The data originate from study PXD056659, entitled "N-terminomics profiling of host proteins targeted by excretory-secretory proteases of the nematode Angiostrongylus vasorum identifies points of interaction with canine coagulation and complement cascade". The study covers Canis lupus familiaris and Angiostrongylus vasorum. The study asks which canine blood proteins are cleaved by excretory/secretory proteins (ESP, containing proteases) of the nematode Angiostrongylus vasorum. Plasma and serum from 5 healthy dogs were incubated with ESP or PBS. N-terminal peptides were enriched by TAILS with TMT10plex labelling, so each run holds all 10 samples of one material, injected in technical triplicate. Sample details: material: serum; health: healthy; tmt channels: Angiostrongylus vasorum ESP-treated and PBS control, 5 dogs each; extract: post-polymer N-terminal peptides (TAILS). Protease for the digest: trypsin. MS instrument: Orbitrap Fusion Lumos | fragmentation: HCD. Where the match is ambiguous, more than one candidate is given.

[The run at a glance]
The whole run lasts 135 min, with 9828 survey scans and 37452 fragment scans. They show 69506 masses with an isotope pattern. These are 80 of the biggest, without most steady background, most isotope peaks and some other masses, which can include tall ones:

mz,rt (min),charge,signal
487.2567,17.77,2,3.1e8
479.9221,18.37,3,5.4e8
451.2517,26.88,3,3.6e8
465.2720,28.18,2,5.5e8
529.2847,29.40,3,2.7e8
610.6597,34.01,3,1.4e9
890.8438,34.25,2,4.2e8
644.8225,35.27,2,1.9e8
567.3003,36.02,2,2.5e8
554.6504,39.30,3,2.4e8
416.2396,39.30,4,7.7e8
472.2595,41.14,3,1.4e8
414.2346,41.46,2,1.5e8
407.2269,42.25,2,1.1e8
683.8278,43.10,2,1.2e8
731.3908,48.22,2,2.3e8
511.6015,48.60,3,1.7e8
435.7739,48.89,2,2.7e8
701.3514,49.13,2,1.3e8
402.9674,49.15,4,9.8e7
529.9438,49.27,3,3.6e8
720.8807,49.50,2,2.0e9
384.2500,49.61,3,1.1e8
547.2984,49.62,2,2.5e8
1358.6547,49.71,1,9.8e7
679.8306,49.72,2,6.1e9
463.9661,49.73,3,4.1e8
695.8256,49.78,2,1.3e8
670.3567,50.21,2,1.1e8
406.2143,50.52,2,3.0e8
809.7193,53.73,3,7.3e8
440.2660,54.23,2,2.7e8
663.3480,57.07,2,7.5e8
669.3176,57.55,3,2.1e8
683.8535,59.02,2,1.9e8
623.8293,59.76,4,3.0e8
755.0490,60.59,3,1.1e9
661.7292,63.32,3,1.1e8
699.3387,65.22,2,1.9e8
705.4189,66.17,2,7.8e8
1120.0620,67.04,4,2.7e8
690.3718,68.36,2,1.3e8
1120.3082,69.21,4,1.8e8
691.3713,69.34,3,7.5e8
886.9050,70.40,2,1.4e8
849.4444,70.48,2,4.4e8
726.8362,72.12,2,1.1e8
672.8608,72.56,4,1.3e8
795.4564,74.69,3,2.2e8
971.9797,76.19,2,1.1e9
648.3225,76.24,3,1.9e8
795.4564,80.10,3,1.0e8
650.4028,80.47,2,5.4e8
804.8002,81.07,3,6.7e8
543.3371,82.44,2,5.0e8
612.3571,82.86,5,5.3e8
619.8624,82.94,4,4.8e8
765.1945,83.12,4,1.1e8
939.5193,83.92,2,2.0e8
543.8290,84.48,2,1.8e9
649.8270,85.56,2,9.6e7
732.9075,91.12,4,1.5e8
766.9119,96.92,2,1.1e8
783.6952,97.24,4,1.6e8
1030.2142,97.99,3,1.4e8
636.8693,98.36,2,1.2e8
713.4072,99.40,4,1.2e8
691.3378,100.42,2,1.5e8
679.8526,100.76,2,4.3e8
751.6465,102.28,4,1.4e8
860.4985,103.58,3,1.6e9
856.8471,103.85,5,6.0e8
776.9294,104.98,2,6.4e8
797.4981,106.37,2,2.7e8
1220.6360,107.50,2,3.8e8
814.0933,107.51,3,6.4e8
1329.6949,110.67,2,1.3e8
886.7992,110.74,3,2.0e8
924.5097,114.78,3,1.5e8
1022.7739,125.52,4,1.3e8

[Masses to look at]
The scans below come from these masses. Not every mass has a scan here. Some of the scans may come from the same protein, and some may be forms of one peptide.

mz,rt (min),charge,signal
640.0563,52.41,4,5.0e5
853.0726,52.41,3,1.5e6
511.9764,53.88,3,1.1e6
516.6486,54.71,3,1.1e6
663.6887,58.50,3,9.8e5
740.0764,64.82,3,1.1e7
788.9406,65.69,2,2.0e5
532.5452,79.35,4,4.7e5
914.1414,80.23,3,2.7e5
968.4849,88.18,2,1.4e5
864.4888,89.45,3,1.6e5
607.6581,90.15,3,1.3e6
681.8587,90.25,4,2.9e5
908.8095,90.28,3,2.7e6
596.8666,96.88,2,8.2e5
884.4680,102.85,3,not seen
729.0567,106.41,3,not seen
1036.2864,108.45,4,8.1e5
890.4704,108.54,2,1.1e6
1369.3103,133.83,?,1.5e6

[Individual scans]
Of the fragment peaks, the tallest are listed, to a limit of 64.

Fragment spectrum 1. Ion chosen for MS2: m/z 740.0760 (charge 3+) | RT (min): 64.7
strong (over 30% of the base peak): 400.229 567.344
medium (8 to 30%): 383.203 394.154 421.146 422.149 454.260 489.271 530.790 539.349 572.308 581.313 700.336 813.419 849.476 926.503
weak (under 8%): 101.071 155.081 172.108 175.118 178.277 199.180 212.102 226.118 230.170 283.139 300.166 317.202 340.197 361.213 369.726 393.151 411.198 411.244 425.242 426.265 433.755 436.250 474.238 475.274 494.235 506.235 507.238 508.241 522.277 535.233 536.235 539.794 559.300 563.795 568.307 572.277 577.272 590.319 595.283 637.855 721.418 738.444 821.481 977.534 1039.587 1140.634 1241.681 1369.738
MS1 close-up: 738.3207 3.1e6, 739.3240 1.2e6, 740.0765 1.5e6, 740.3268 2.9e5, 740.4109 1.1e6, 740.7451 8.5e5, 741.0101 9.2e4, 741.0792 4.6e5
Peaks accounted for: 101.071 imm(Q), 155.081 internal-PG, 175.118 y1, 226.118 internal-PGA, 230.170 whole tag, 283.139 internal-PGQ, 317.202 b1, 361.213 b5++, 383.203 y4-NH3, 400.229 y4, 411.198 internal-PGQQ, 425.242 b6++, 426.265 a2, 436.250 b2-H2O, 454.260 b2, 489.271 b7++, 530.790 b8-H2O++, 539.349 a3, 539.794 b8++, 567.344 b3, 572.277 y6, 581.313 b9-H2O++, 590.319 b9++, 637.855 b10-H2O++, 700.336 y7, 721.418 b5, 813.419 y8, 821.481 a6, 849.476 b6, 926.503 y9, 977.534 b7, 1039.587 y10, 1140.634 y11, 1241.681 y12, 1369.738 y13
Assignment: [TMT6plex]-SHLPGQQTTLIIQGDPGAR (firm)
Protein: Complement C3 (C3, A0A8C0NYP3, Canis lupus)

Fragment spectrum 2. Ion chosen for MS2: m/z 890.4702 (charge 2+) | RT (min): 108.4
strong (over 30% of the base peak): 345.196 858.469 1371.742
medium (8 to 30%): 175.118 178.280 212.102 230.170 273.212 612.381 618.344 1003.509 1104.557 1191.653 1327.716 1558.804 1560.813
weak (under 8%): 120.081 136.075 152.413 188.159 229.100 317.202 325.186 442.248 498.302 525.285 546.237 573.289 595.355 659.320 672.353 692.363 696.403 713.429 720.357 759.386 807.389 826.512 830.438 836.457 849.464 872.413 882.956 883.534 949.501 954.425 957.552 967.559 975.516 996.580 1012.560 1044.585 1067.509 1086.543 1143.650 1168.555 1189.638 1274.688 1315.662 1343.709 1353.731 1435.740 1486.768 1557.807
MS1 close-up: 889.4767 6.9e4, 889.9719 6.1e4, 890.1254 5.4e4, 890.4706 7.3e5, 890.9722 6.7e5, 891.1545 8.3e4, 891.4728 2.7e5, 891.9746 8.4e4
Peaks accounted for: 120.081 imm(F), 175.118 y1, 230.170 whole tag, 317.202 a1, 325.186 internal-PNI, 345.196 b1, 442.248 b2, 498.302 y4-NH3, 573.289 b3, 595.355 y5-NH3, 612.381 y5, 692.363 a4, 696.403 y6-NH3, 713.429 y6, 720.357 b4, 807.389 b5, 826.512 y7, 858.469 precursor-CH4SO++, 954.425 b6, 996.580 y9-CH4SO, 1003.509 b7-CH4SO, 1067.509 b7, 1104.557 b8-CH4SO, 1143.650 y10-CH4SO, 1168.555 b8, 1189.638 y10-H2O, 1274.688 y11-CH4SO, 1371.742 y12-CH4SO, 1435.740 y12
Assignment: [TMT6plex]-DPMFSM[Oxidation]ITPNILR (fair) / [TMT6plex]-DPM[Oxidation]FSMITPNILR (speculative)
The site of the modification is ambiguous.
Protein: Complement C3 (C3, A0A8C0NYP3, Canis lupus)

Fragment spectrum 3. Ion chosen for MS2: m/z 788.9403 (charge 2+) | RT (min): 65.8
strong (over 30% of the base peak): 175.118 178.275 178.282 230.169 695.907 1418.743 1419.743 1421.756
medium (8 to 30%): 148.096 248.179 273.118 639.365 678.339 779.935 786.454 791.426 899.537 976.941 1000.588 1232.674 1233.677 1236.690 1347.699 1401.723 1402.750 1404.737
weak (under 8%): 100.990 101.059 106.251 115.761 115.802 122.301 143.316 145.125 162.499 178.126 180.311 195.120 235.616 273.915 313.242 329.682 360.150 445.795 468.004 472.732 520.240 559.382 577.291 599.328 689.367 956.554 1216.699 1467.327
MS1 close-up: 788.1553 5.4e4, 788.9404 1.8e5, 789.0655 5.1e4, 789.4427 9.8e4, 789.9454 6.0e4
Peaks accounted for: 175.118 y1, 230.169 whole tag, 273.118 y2-NH3, 360.150 y3-NH3, 577.291 y5, 639.365 y9++, 678.339 y6, 695.907 y10++, 779.935 precursor-H2O++, 786.454 b5, 791.426 y7, 899.537 b6, 1000.588 b7, 1402.750 b11
Assignment: ADLEK[TMT6plex]LTSLSDR (firm)
Protein: C4a anaphylatoxin (LOC481722, A0A8P0PB17, Canis lupus)

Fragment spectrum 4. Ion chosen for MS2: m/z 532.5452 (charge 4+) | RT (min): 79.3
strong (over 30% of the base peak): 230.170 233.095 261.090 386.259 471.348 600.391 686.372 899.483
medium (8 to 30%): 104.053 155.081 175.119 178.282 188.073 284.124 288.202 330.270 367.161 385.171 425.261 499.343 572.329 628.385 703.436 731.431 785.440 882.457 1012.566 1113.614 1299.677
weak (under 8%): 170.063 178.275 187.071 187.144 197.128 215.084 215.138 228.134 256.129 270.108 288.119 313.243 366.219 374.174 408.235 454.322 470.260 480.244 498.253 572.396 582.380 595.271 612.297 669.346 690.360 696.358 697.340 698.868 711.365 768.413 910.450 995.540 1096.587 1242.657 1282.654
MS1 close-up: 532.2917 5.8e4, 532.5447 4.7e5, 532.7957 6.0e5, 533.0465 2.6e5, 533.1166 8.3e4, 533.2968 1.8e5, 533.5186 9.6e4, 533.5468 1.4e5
Peaks accounted for: 104.053 imm(M), 155.081 internal-PG, 175.119 y1, 187.071 internal-GE, 187.144 internal-TL-CO, 197.128 internal-TL-H2O, 215.138 internal-TL, 228.134 internal-LN, 230.170 whole tag, 233.095 a2, 261.090 b2, 270.108 internal-GET-H2O, 284.124 internal-PGE, 288.119 internal-GET, 288.202 y2, 366.219 b4++, 374.174 b3, 385.171 internal-PGET, 408.235 y3-NH3, 425.261 y3, 471.348 internal-LK[TMT6plex], 498.253 internal-PGETL, 572.329 y4, 582.380 internal-ELK[TMT6plex]-H2O, 600.391 internal-ELK[TMT6plex], 612.297 internal-PGETLN, 669.346 y5-NH3, 686.372 y5, 690.360 y12-NH3++, 698.868 y12++, 703.436 a4, 731.431 b4, 768.413 y6-NH3, 785.440 y6, 882.457 y7-NH3, 899.483 y7, 995.540 y8-NH3, 1012.566 y8, 1096.587 y9-NH3, 1113.614 y9, 1242.657 y10, 1282.654 y11-NH3, 1299.677 y11
Assignment: MELK[TMT6plex]PGETLNVNFHLR (firm)
Protein: Complement C3 (C3, A0A8C0NYP3, Canis lupus)

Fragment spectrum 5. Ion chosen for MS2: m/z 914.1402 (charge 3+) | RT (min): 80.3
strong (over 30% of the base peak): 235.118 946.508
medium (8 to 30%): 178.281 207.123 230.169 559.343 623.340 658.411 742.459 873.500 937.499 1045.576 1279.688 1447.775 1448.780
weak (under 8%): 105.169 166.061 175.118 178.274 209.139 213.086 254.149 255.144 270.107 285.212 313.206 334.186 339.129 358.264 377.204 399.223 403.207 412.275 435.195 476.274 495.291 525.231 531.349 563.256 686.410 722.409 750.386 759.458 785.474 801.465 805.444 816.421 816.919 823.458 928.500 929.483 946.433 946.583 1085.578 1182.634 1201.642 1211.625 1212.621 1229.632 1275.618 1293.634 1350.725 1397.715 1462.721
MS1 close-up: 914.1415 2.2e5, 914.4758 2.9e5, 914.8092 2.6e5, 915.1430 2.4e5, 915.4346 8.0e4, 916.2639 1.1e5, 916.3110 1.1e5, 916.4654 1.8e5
Peaks accounted for: 175.118 y1, 207.123 internal-PH-CO, 213.086 internal-PD, 230.169 whole tag, 235.118 internal-PH, 254.149 internal-PVG, 270.107 internal-PDG, 334.186 internal-PHV, 377.204 b1, 403.207 internal-PAPH, 412.275 b2-CH4SO, 435.195 y3-NH3, 476.274 b2, 495.291 internal-PVGIQ, 525.231 internal-PDGSPA, 559.343 b3-CH4SO, 563.256 y4-NH3, 623.340 b3, 658.411 b4-CH4SO, 722.409 b4, 750.386 y6, 759.458 b5-CH4SO, 805.444 b5-H2O, 823.458 b5, 873.500 b6-CH4SO, 929.483 y8-NH3, 937.499 b6, 946.508 y8, 1045.576 y9, 1085.578 b8-CH4SO, 1182.634 y10, 1229.632 b10-CH4SO, 1275.618 b10-H2O, 1279.688 y11, 1293.634 b10, 1350.725 y12, 1397.715 b12-CH4SO, 1447.775 y13, 1448.780 y13 13C
Assignment: [TMT6plex]-M[Oxidation]VFVTNPDGSPAPHVPVGIQNYR (firm)
Protein: Complement C3 (C3, A0A8C0NYP3, Canis lupus)

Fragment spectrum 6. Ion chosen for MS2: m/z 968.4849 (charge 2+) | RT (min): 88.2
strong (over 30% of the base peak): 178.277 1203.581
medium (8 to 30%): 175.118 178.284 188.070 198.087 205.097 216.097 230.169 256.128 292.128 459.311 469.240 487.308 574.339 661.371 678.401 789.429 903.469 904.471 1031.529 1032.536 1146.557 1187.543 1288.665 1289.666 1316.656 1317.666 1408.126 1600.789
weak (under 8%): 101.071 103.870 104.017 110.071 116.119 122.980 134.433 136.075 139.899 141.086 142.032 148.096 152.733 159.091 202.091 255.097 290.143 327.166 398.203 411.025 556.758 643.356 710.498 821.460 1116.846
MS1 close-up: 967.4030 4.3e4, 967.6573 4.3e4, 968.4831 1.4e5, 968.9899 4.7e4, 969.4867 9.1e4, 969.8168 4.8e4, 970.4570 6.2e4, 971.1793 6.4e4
Peaks accounted for: 101.071 imm(Q), 159.091 imm(W), 205.097 y1, 230.169 whole tag, 292.128 y2, 459.311 a3, 487.308 b3, 574.339 b4, 643.356 b5-H2O, 661.371 b5, 789.429 b6, 903.469 b7, 1031.529 b8, 1032.536 b8 13C, 1146.557 b9, 1203.581 b10, 1288.665 a11, 1316.656 b11, 1317.666 b11 13C
Assignment: [TMT6plex]-GSLSSQNQDGILSQSW (firm)
Protein: Complement C3 (C3, A0A8C0NYP3, Canis lupus)

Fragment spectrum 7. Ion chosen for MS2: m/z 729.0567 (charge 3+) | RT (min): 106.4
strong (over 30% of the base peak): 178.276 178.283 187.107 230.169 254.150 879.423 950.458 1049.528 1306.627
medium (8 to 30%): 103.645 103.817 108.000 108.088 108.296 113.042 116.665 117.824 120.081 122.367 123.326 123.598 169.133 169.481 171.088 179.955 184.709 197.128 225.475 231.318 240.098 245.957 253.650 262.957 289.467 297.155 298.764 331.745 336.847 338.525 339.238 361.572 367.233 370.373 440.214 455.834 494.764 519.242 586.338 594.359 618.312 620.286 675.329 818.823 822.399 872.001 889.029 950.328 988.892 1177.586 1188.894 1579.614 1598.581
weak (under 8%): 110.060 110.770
Peaks accounted for: 120.081 imm(F), 187.107 y2, 230.169 whole tag, 254.150 internal-PVG, 297.155 y3-H2O, 367.233 internal-PVGL, 519.242 b2, 594.359 internal-PVGLVQ, 618.312 b3, 675.329 b4, 822.399 b5, 879.423 b6, 950.458 b7, 1049.528 b8, 1177.586 b9, 1306.627 b10
Assignment: [TMT6plex]-EC[Carbamidomethyl]VGFGAVQEVPVGLVQPA (firm)
Protein: C4a anaphylatoxin (LOC481722, A0A8P0PB17, Canis lupus)

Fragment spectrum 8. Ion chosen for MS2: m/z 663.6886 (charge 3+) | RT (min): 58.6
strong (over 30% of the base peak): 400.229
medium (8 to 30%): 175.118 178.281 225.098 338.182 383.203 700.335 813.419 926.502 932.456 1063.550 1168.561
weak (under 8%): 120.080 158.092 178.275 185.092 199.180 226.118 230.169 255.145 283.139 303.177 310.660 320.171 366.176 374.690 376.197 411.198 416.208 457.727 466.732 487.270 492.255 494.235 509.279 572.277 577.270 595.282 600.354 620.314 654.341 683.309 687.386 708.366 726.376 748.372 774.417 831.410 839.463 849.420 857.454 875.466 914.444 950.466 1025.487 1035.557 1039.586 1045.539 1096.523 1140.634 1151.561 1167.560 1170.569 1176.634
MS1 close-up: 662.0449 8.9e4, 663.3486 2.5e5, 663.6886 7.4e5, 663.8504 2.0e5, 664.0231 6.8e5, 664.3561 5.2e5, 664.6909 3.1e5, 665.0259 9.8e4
Compared with scan 1, the neutral mass is about 229.16 Da lighter. Shared peaks include scan 1's y1, y4, y6, y7, y8, y9, y10 and y11. Shifted by that mass, divided by the ion's charge: scan 1's b2 to 225.098, b3 to 338.182, b5 to 492.255, b6 to 620.314, b6++ to 310.660.
Peaks accounted for: 158.092 y1-NH3, 175.118 y1, 225.098 b2, 226.118 internal-PGA, 283.139 internal-PGQ, 303.177 y3, 310.660 b6++, 320.171 b3-H2O, 338.182 b3, 366.176 b7-NH3++, 374.690 b7++, 383.203 y4-NH3, 400.229 y4, 411.198 internal-PGQQ, 416.208 b8-H2O++, 466.732 b9-H2O++, 492.255 b5, 572.277 y6, 620.314 b6, 683.309 y7-NH3, 700.335 y7, 748.372 b7, 813.419 y8, 831.410 b8-H2O, 849.420 b8, 926.502 y9, 932.456 b9-H2O, 950.466 b9, 1035.557 a10, 1039.586 y10, 1045.539 b10-H2O, 1063.550 b10, 1140.634 y11, 1176.634 b11
Assignment: SHLPGQQTTLIIQGDPGAR (firm)
Protein: Complement C3 (C3, A0A8C0NYP3, Canis lupus)

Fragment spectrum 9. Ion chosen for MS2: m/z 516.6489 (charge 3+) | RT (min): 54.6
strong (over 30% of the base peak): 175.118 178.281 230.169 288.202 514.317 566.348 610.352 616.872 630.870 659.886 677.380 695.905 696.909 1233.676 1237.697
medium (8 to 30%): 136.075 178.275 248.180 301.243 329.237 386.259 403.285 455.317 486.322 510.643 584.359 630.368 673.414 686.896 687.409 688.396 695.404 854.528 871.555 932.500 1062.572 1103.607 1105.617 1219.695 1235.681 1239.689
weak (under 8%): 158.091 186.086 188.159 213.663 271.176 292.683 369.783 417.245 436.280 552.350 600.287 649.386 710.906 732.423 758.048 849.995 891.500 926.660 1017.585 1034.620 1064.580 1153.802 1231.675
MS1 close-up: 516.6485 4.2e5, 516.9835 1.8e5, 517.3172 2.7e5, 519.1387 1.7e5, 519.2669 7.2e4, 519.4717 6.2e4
Peaks accounted for: 136.075 imm(Y), 158.091 y1-NH3, 175.118 y1, 186.086 internal-GQ, 230.169 whole tag, 271.176 y2-NH3, 288.202 y2, 301.243 a1, 329.237 b1, 386.259 b2, 417.245 y3, 436.280 y5++, 455.317 internal-PK[TMT6plex], 486.322 a3, 510.643 precursor-H2O+++, 514.317 b3, 566.348 b6++, 584.359 internal-PK[TMT6plex]E, 610.352 y8++, 630.870 b7++, 649.386 a4, 677.380 b4, 687.409 b8++, 854.528 y5-NH3, 871.555 y5, 1017.585 y6-NH3, 1034.620 y6, 1219.695 y8
Assignment: [TMT6plex]-VGQYPK[TMT6plex]ELR (firm)
Protein: a variant or close relative of Complement C3 (C3, A0A8C0NYP3, Canis lupus)

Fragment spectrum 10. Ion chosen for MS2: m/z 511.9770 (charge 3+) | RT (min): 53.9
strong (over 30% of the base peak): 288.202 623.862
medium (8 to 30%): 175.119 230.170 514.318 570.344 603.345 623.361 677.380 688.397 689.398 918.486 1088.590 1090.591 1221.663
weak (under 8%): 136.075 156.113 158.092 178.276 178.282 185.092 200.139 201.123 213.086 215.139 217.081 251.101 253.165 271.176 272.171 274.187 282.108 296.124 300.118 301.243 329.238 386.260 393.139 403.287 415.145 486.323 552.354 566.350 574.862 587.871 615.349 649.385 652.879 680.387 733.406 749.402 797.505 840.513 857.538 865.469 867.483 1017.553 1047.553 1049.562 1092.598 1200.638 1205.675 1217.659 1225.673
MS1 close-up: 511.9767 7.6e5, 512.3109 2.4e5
Peaks accounted for: 136.075 imm(Y), 158.092 y1-NH3, 175.119 y1, 230.170 whole tag, 271.176 y2-NH3, 288.202 y2, 301.243 a1, 329.238 b1, 386.260 b2, 486.323 a3, 514.318 b3, 566.350 b6++, 570.344 internal-PK[TMT6plex]D, 603.345 y8++, 615.349 b7-NH3++, 623.862 b7++, 649.385 a4, 677.380 b4, 733.406 internal-YPK[TMT6plex]D, 840.513 y5-NH3, 857.538 y5, 1205.675 y8
Assignment: [TMT6plex]-VGQYPK[TMT6plex]DLR (firm)
Protein: Complement C3 (C3, A0A8C0NYP3, Canis lupus)

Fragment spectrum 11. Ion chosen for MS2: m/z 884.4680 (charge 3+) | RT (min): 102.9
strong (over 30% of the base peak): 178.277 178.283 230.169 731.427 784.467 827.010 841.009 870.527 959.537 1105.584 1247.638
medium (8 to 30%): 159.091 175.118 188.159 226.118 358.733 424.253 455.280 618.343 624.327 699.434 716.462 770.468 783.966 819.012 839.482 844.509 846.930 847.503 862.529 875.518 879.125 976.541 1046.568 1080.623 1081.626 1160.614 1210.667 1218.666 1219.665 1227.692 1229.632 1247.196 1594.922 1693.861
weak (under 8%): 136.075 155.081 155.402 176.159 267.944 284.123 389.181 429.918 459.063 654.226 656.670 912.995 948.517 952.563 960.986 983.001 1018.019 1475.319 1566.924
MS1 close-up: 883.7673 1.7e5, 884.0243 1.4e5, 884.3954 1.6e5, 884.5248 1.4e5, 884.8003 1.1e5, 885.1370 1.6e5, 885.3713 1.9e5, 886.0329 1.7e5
Peaks accounted for: 136.075 imm(Y), 159.091 imm(W), 175.118 y1, 230.169 whole tag, 358.733 y4++, 424.253 y5++, 455.280 b2, 618.343 b3, 699.434 y4-NH3, 716.462 y4, 731.427 b4, 844.509 b5, 846.930 y12++, 847.503 y5, 959.537 b6, 960.986 y14++, 976.541 y6, 1046.568 b7, 1105.584 y7, 1160.614 b8, 1218.666 y8, 1219.665 y8 13C, 1229.632 b9-H2O, 1247.638 b9
Assignment: [TMT6plex]-PQYLLDSNSWIEEMPSK[TMT6plex]R (firm)
Protein: C4a anaphylatoxin (LOC481722, A0A8P0PB17, Canis lupus)

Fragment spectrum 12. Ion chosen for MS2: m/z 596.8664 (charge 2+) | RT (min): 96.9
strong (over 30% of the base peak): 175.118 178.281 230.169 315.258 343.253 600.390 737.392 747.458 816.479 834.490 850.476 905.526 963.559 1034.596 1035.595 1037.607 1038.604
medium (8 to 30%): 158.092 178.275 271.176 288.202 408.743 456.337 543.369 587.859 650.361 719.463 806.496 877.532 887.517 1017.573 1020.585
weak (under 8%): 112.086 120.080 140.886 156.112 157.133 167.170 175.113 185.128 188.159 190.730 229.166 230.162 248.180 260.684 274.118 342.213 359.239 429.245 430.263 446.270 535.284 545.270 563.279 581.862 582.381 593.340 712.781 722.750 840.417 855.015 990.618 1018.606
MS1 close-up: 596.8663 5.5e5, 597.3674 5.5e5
Peaks accounted for: 112.086 imm(R-NH3), 120.080 imm(F), 157.133 internal-AL-CO, 158.092 y1-NH3, 175.118 y1, 185.128 internal-AL, 230.169 whole tag, 271.176 y2-NH3, 288.202 y2, 315.258 a1, 342.213 y3-NH3, 343.253 b1, 359.239 y3, 429.245 y4-NH3, 446.270 y4, 456.337 b2, 543.369 b3, 582.381 b4-H2O, 587.859 precursor-H2O++, 593.340 y5, 600.390 b4, 650.361 y6, 719.463 a5, 737.392 y7, 747.458 b5, 806.496 a6, 816.479 b6-H2O, 834.490 b6, 850.476 y8, 877.532 a7, 887.517 b7-H2O, 905.526 b7, 990.618 a8, 1018.606 b8
Assignment: [TMT6plex]-LLSGFSALR (firm)
Protein: C4a anaphylatoxin (LOC481722, A0A8P0PB17, Canis lupus)

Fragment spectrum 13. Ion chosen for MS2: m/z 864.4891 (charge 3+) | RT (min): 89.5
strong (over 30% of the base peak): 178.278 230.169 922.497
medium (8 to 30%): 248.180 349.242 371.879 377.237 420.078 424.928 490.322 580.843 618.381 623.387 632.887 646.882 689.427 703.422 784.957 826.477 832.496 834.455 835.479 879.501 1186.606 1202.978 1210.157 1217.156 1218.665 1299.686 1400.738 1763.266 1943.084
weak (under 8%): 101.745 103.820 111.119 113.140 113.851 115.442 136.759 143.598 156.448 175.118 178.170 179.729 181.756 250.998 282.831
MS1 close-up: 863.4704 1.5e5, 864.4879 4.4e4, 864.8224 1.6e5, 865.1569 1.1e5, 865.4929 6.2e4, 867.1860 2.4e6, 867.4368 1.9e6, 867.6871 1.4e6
Peaks accounted for: 175.118 y1, 230.169 whole tag, 349.242 a1, 377.237 b1, 490.322 b2, 618.381 b3, 646.882 b7++, 703.422 b8++, 784.957 b9++, 826.477 b10-H2O++, 834.455 b5, 835.479 b10++, 879.501 y13++, 922.497 y8, 1186.606 y10, 1299.686 y11, 1400.738 y12
Assignment: [TMT6plex]-FIQTDK[TMT6plex]TIYTPSSTVLYR (firm)
Protein: Complement C3 (C3, A0A8C0NYP3, Canis lupus)

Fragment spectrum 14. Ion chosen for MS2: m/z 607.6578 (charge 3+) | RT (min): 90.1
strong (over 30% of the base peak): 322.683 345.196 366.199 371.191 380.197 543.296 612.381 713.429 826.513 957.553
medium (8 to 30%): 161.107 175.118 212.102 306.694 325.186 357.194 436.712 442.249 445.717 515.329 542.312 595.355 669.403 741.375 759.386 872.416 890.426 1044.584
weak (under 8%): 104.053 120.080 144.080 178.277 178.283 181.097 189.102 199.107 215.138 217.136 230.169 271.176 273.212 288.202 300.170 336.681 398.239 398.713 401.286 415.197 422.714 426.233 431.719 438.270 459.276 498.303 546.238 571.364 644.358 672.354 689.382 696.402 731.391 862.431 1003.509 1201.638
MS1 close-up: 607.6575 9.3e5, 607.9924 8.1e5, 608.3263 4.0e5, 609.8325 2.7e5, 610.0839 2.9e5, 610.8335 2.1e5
Peaks accounted for: 104.053 imm(M), 120.080 imm(F), 175.118 y1, 230.169 whole tag, 271.176 y2-NH3, 288.202 y2, 306.694 y5++, 325.186 internal-PNI, 401.286 y3, 426.233 internal-ITPN, 438.270 internal-PNIL, 498.303 y4-NH3, 515.329 y4, 595.355 y5-NH3, 612.381 y5, 696.402 y6-NH3, 713.429 y6, 826.513 y7, 957.553 y8, 1044.584 y9
Assignment: [TMT6plex]-GDPMFSMITPNILR (firm)
Protein: Complement C3 (C3, A0A8C0NYP3, Canis lupus)

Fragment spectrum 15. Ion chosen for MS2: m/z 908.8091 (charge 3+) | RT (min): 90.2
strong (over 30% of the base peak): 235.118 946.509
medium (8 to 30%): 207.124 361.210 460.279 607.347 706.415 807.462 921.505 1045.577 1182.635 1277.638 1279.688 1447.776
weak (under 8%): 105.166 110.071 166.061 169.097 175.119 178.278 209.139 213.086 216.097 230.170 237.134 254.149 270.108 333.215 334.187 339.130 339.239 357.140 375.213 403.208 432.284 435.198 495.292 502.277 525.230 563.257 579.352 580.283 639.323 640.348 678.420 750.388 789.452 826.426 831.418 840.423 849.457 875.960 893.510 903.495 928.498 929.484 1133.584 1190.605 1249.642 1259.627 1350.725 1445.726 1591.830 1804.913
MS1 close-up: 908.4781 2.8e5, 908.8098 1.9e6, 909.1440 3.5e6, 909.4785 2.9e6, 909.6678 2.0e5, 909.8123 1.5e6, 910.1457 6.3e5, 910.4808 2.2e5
Compared with scan 5, this peptide measures about 15.99 Da lighter. Recurring here: scan 5's y1, y6, y8, y9, y10, y11, y12 and y13. Moved by the same mass: scan 5's b1 to 361.210, b2 to 460.279, b3 to 607.347, b4 to 706.415, b5 to 807.462.
Peaks accounted for: 110.071 imm(H), 169.097 internal-PA, 175.119 y1, 207.124 internal-PH-CO, 209.139 internal-HV-CO, 213.086 internal-PD, 216.097 internal-TN, 230.170 whole tag, 235.118 internal-PH, 237.134 internal-HV, 254.149 internal-PVG, 270.108 internal-PDG, 333.215 a1, 334.187 internal-PHV, 357.140 internal-PDGS, 361.210 b1, 403.208 internal-PAPH, 432.284 a2, 435.198 y3-NH3, 460.279 b2, 495.292 internal-PVGIQ, 502.277 internal-PAPHV, 525.230 internal-PDGSPA, 563.257 y4-NH3, 579.352 a3, 580.283 y4, 607.347 b3, 640.348 y11++, 678.420 a4, 706.415 b4, 750.388 y6, 789.452 b5-H2O, 807.462 b5, 831.418 b14-H2O++, 840.423 b14++, 849.457 y7, 893.510 a6, 903.495 b6-H2O, 921.505 b6, 929.484 y8-NH3, 946.509 y8, 1045.577 y9, 1133.584 b8, 1182.635 y10, 1190.605 b9, 1249.642 a10, 1259.627 b10-H2O, 1277.638 b10, 1279.688 y11, 1350.725 y12, 1445.726 b12, 1447.776 y13, 1591.830 y15
Assignment: [TMT6plex]-MVFVTNPDGSPAPHVPVGIQNYR (firm)
Protein: Complement C3 (C3, A0A8C0NYP3, Canis lupus)

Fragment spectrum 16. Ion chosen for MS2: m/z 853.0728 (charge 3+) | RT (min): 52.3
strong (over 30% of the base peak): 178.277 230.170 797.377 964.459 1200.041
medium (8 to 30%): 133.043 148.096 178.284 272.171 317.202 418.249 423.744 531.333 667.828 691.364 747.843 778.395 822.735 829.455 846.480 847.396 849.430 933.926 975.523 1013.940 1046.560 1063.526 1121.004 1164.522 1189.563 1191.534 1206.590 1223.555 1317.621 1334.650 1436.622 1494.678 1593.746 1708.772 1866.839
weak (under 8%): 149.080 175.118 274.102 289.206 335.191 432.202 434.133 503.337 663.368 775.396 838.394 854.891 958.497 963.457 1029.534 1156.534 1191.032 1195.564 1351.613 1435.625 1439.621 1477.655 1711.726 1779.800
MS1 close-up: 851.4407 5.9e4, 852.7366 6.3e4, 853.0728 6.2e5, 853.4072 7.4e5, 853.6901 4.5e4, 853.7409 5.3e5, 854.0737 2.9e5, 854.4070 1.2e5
Peaks accounted for: 133.043 imm(C(cam)), 175.118 y1, 230.170 whole tag, 272.171 y2, 274.102 internal-SAD, 289.206 a1, 317.202 b1, 418.249 b2, 423.744 y5++, 432.202 y3, 434.133 internal-C[Carbamidomethyl]SAD, 503.337 a3, 531.333 b3, 663.368 a4, 667.828 y9++, 691.364 b4, 747.843 y10++, 778.395 b5, 797.377 y11++, 829.455 y5-NH3, 846.480 y5, 847.396 precursor-NH3+++, 849.430 b6, 854.891 y12++, 933.926 y14++, 958.497 y6-NH3, 964.459 b7, 975.523 y6, 1013.940 y15++, 1029.534 y7-NH3, 1046.560 y7, 1063.526 b8, 1121.004 y17++, 1189.563 y8-NH3, 1195.564 a9, 1206.590 y8, 1223.555 b9, 1317.621 y9-NH3, 1334.650 y9, 1351.613 b10, 1477.655 y10-NH3, 1494.678 y10, 1593.746 y11, 1708.772 y12, 1711.726 b13, 1779.800 y13, 1866.839 y14
Assignment: [TMT6plex]-STLC[Carbamidomethyl]SADVC[Carbamidomethyl]QC[Carbamidomethyl]AEGK[TMT6plex]C[Carbamidomethyl]PR (firm)
Protein: C4a anaphylatoxin (LOC481722, A0A8P0PB17, Canis lupus)

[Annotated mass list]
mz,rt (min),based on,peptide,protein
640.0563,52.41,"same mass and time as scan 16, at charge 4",[TMT6plex]-STLC[Carbamidomethyl]SADVC[Carbamidomethyl]QC[Carbamidomethyl]AEGK[TMT6plex]C[Carbamidomethyl]PR,C4a anaphylatoxin (A0A8P0PB17)
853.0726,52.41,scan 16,[TMT6plex]-STLC[Carbamidomethyl]SADVC[Carbamidomethyl]QC[Carbamidomethyl]AEGK[TMT6plex]C[Carbamidomethyl]PR,C4a anaphylatoxin (A0A8P0PB17)
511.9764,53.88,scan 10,[TMT6plex]-VGQYPK[TMT6plex]DLR,Complement C3 (A0A8C0NYP3)
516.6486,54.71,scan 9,[TMT6plex]-VGQYPK[TMT6plex]ELR,a variant or close relative of Complement C3 (A0A8C0NYP3)
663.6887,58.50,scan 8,SHLPGQQTTLIIQGDPGAR,Complement C3 (A0A8C0NYP3)
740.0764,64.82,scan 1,[TMT6plex]-SHLPGQQTTLIIQGDPGAR,Complement C3 (A0A8C0NYP3)
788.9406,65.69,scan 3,ADLEK[TMT6plex]LTSLSDR,C4a anaphylatoxin (A0A8P0PB17)
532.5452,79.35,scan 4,MELK[TMT6plex]PGETLNVNFHLR,Complement C3 (A0A8C0NYP3)
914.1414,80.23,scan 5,[TMT6plex]-M[Oxidation]VFVTNPDGSPAPHVPVGIQNYR,Complement C3 (A0A8C0NYP3)
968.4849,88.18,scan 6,[TMT6plex]-GSLSSQNQDGILSQSW,Complement C3 (A0A8C0NYP3)
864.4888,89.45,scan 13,[TMT6plex]-FIQTDK[TMT6plex]TIYTPSSTVLYR,Complement C3 (A0A8C0NYP3)
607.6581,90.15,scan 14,[TMT6plex]-GDPMFSMITPNILR,Complement C3 (A0A8C0NYP3)
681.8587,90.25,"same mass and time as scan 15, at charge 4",[TMT6plex]-MVFVTNPDGSPAPHVPVGIQNYR,Complement C3 (A0A8C0NYP3)
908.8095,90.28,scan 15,[TMT6plex]-MVFVTNPDGSPAPHVPVGIQNYR,Complement C3 (A0A8C0NYP3)
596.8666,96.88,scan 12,[TMT6plex]-LLSGFSALR,C4a anaphylatoxin (A0A8P0PB17)
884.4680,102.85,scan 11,[TMT6plex]-PQYLLDSNSWIEEMPSK[TMT6plex]R,C4a anaphylatoxin (A0A8P0PB17)
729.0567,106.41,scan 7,[TMT6plex]-EC[Carbamidomethyl]VGFGAVQEVPVGLVQPA,C4a anaphylatoxin (A0A8P0PB17)
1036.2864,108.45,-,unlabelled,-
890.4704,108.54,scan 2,[TMT6plex]-DPMFSM[Oxidation]ITPNILR (site uncertain),Complement C3 (A0A8C0NYP3)
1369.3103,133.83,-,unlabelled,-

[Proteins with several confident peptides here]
- Scans 1, 2, 4, 5, 6, 8, 9, 10, 13, 14 and 15: 9 peptides of Complement C3 (C3, A0A8C0NYP3, Canis lupus) or of its close relatives.
- Scans 3, 7, 11, 12 and 16: 5 peptides of C4a anaphylatoxin (LOC481722, A0A8P0PB17, Canis lupus). These scans cover residues 1644-1664, 1688-1706, 1734-1751 and 1853-1870 of its 1898 residues.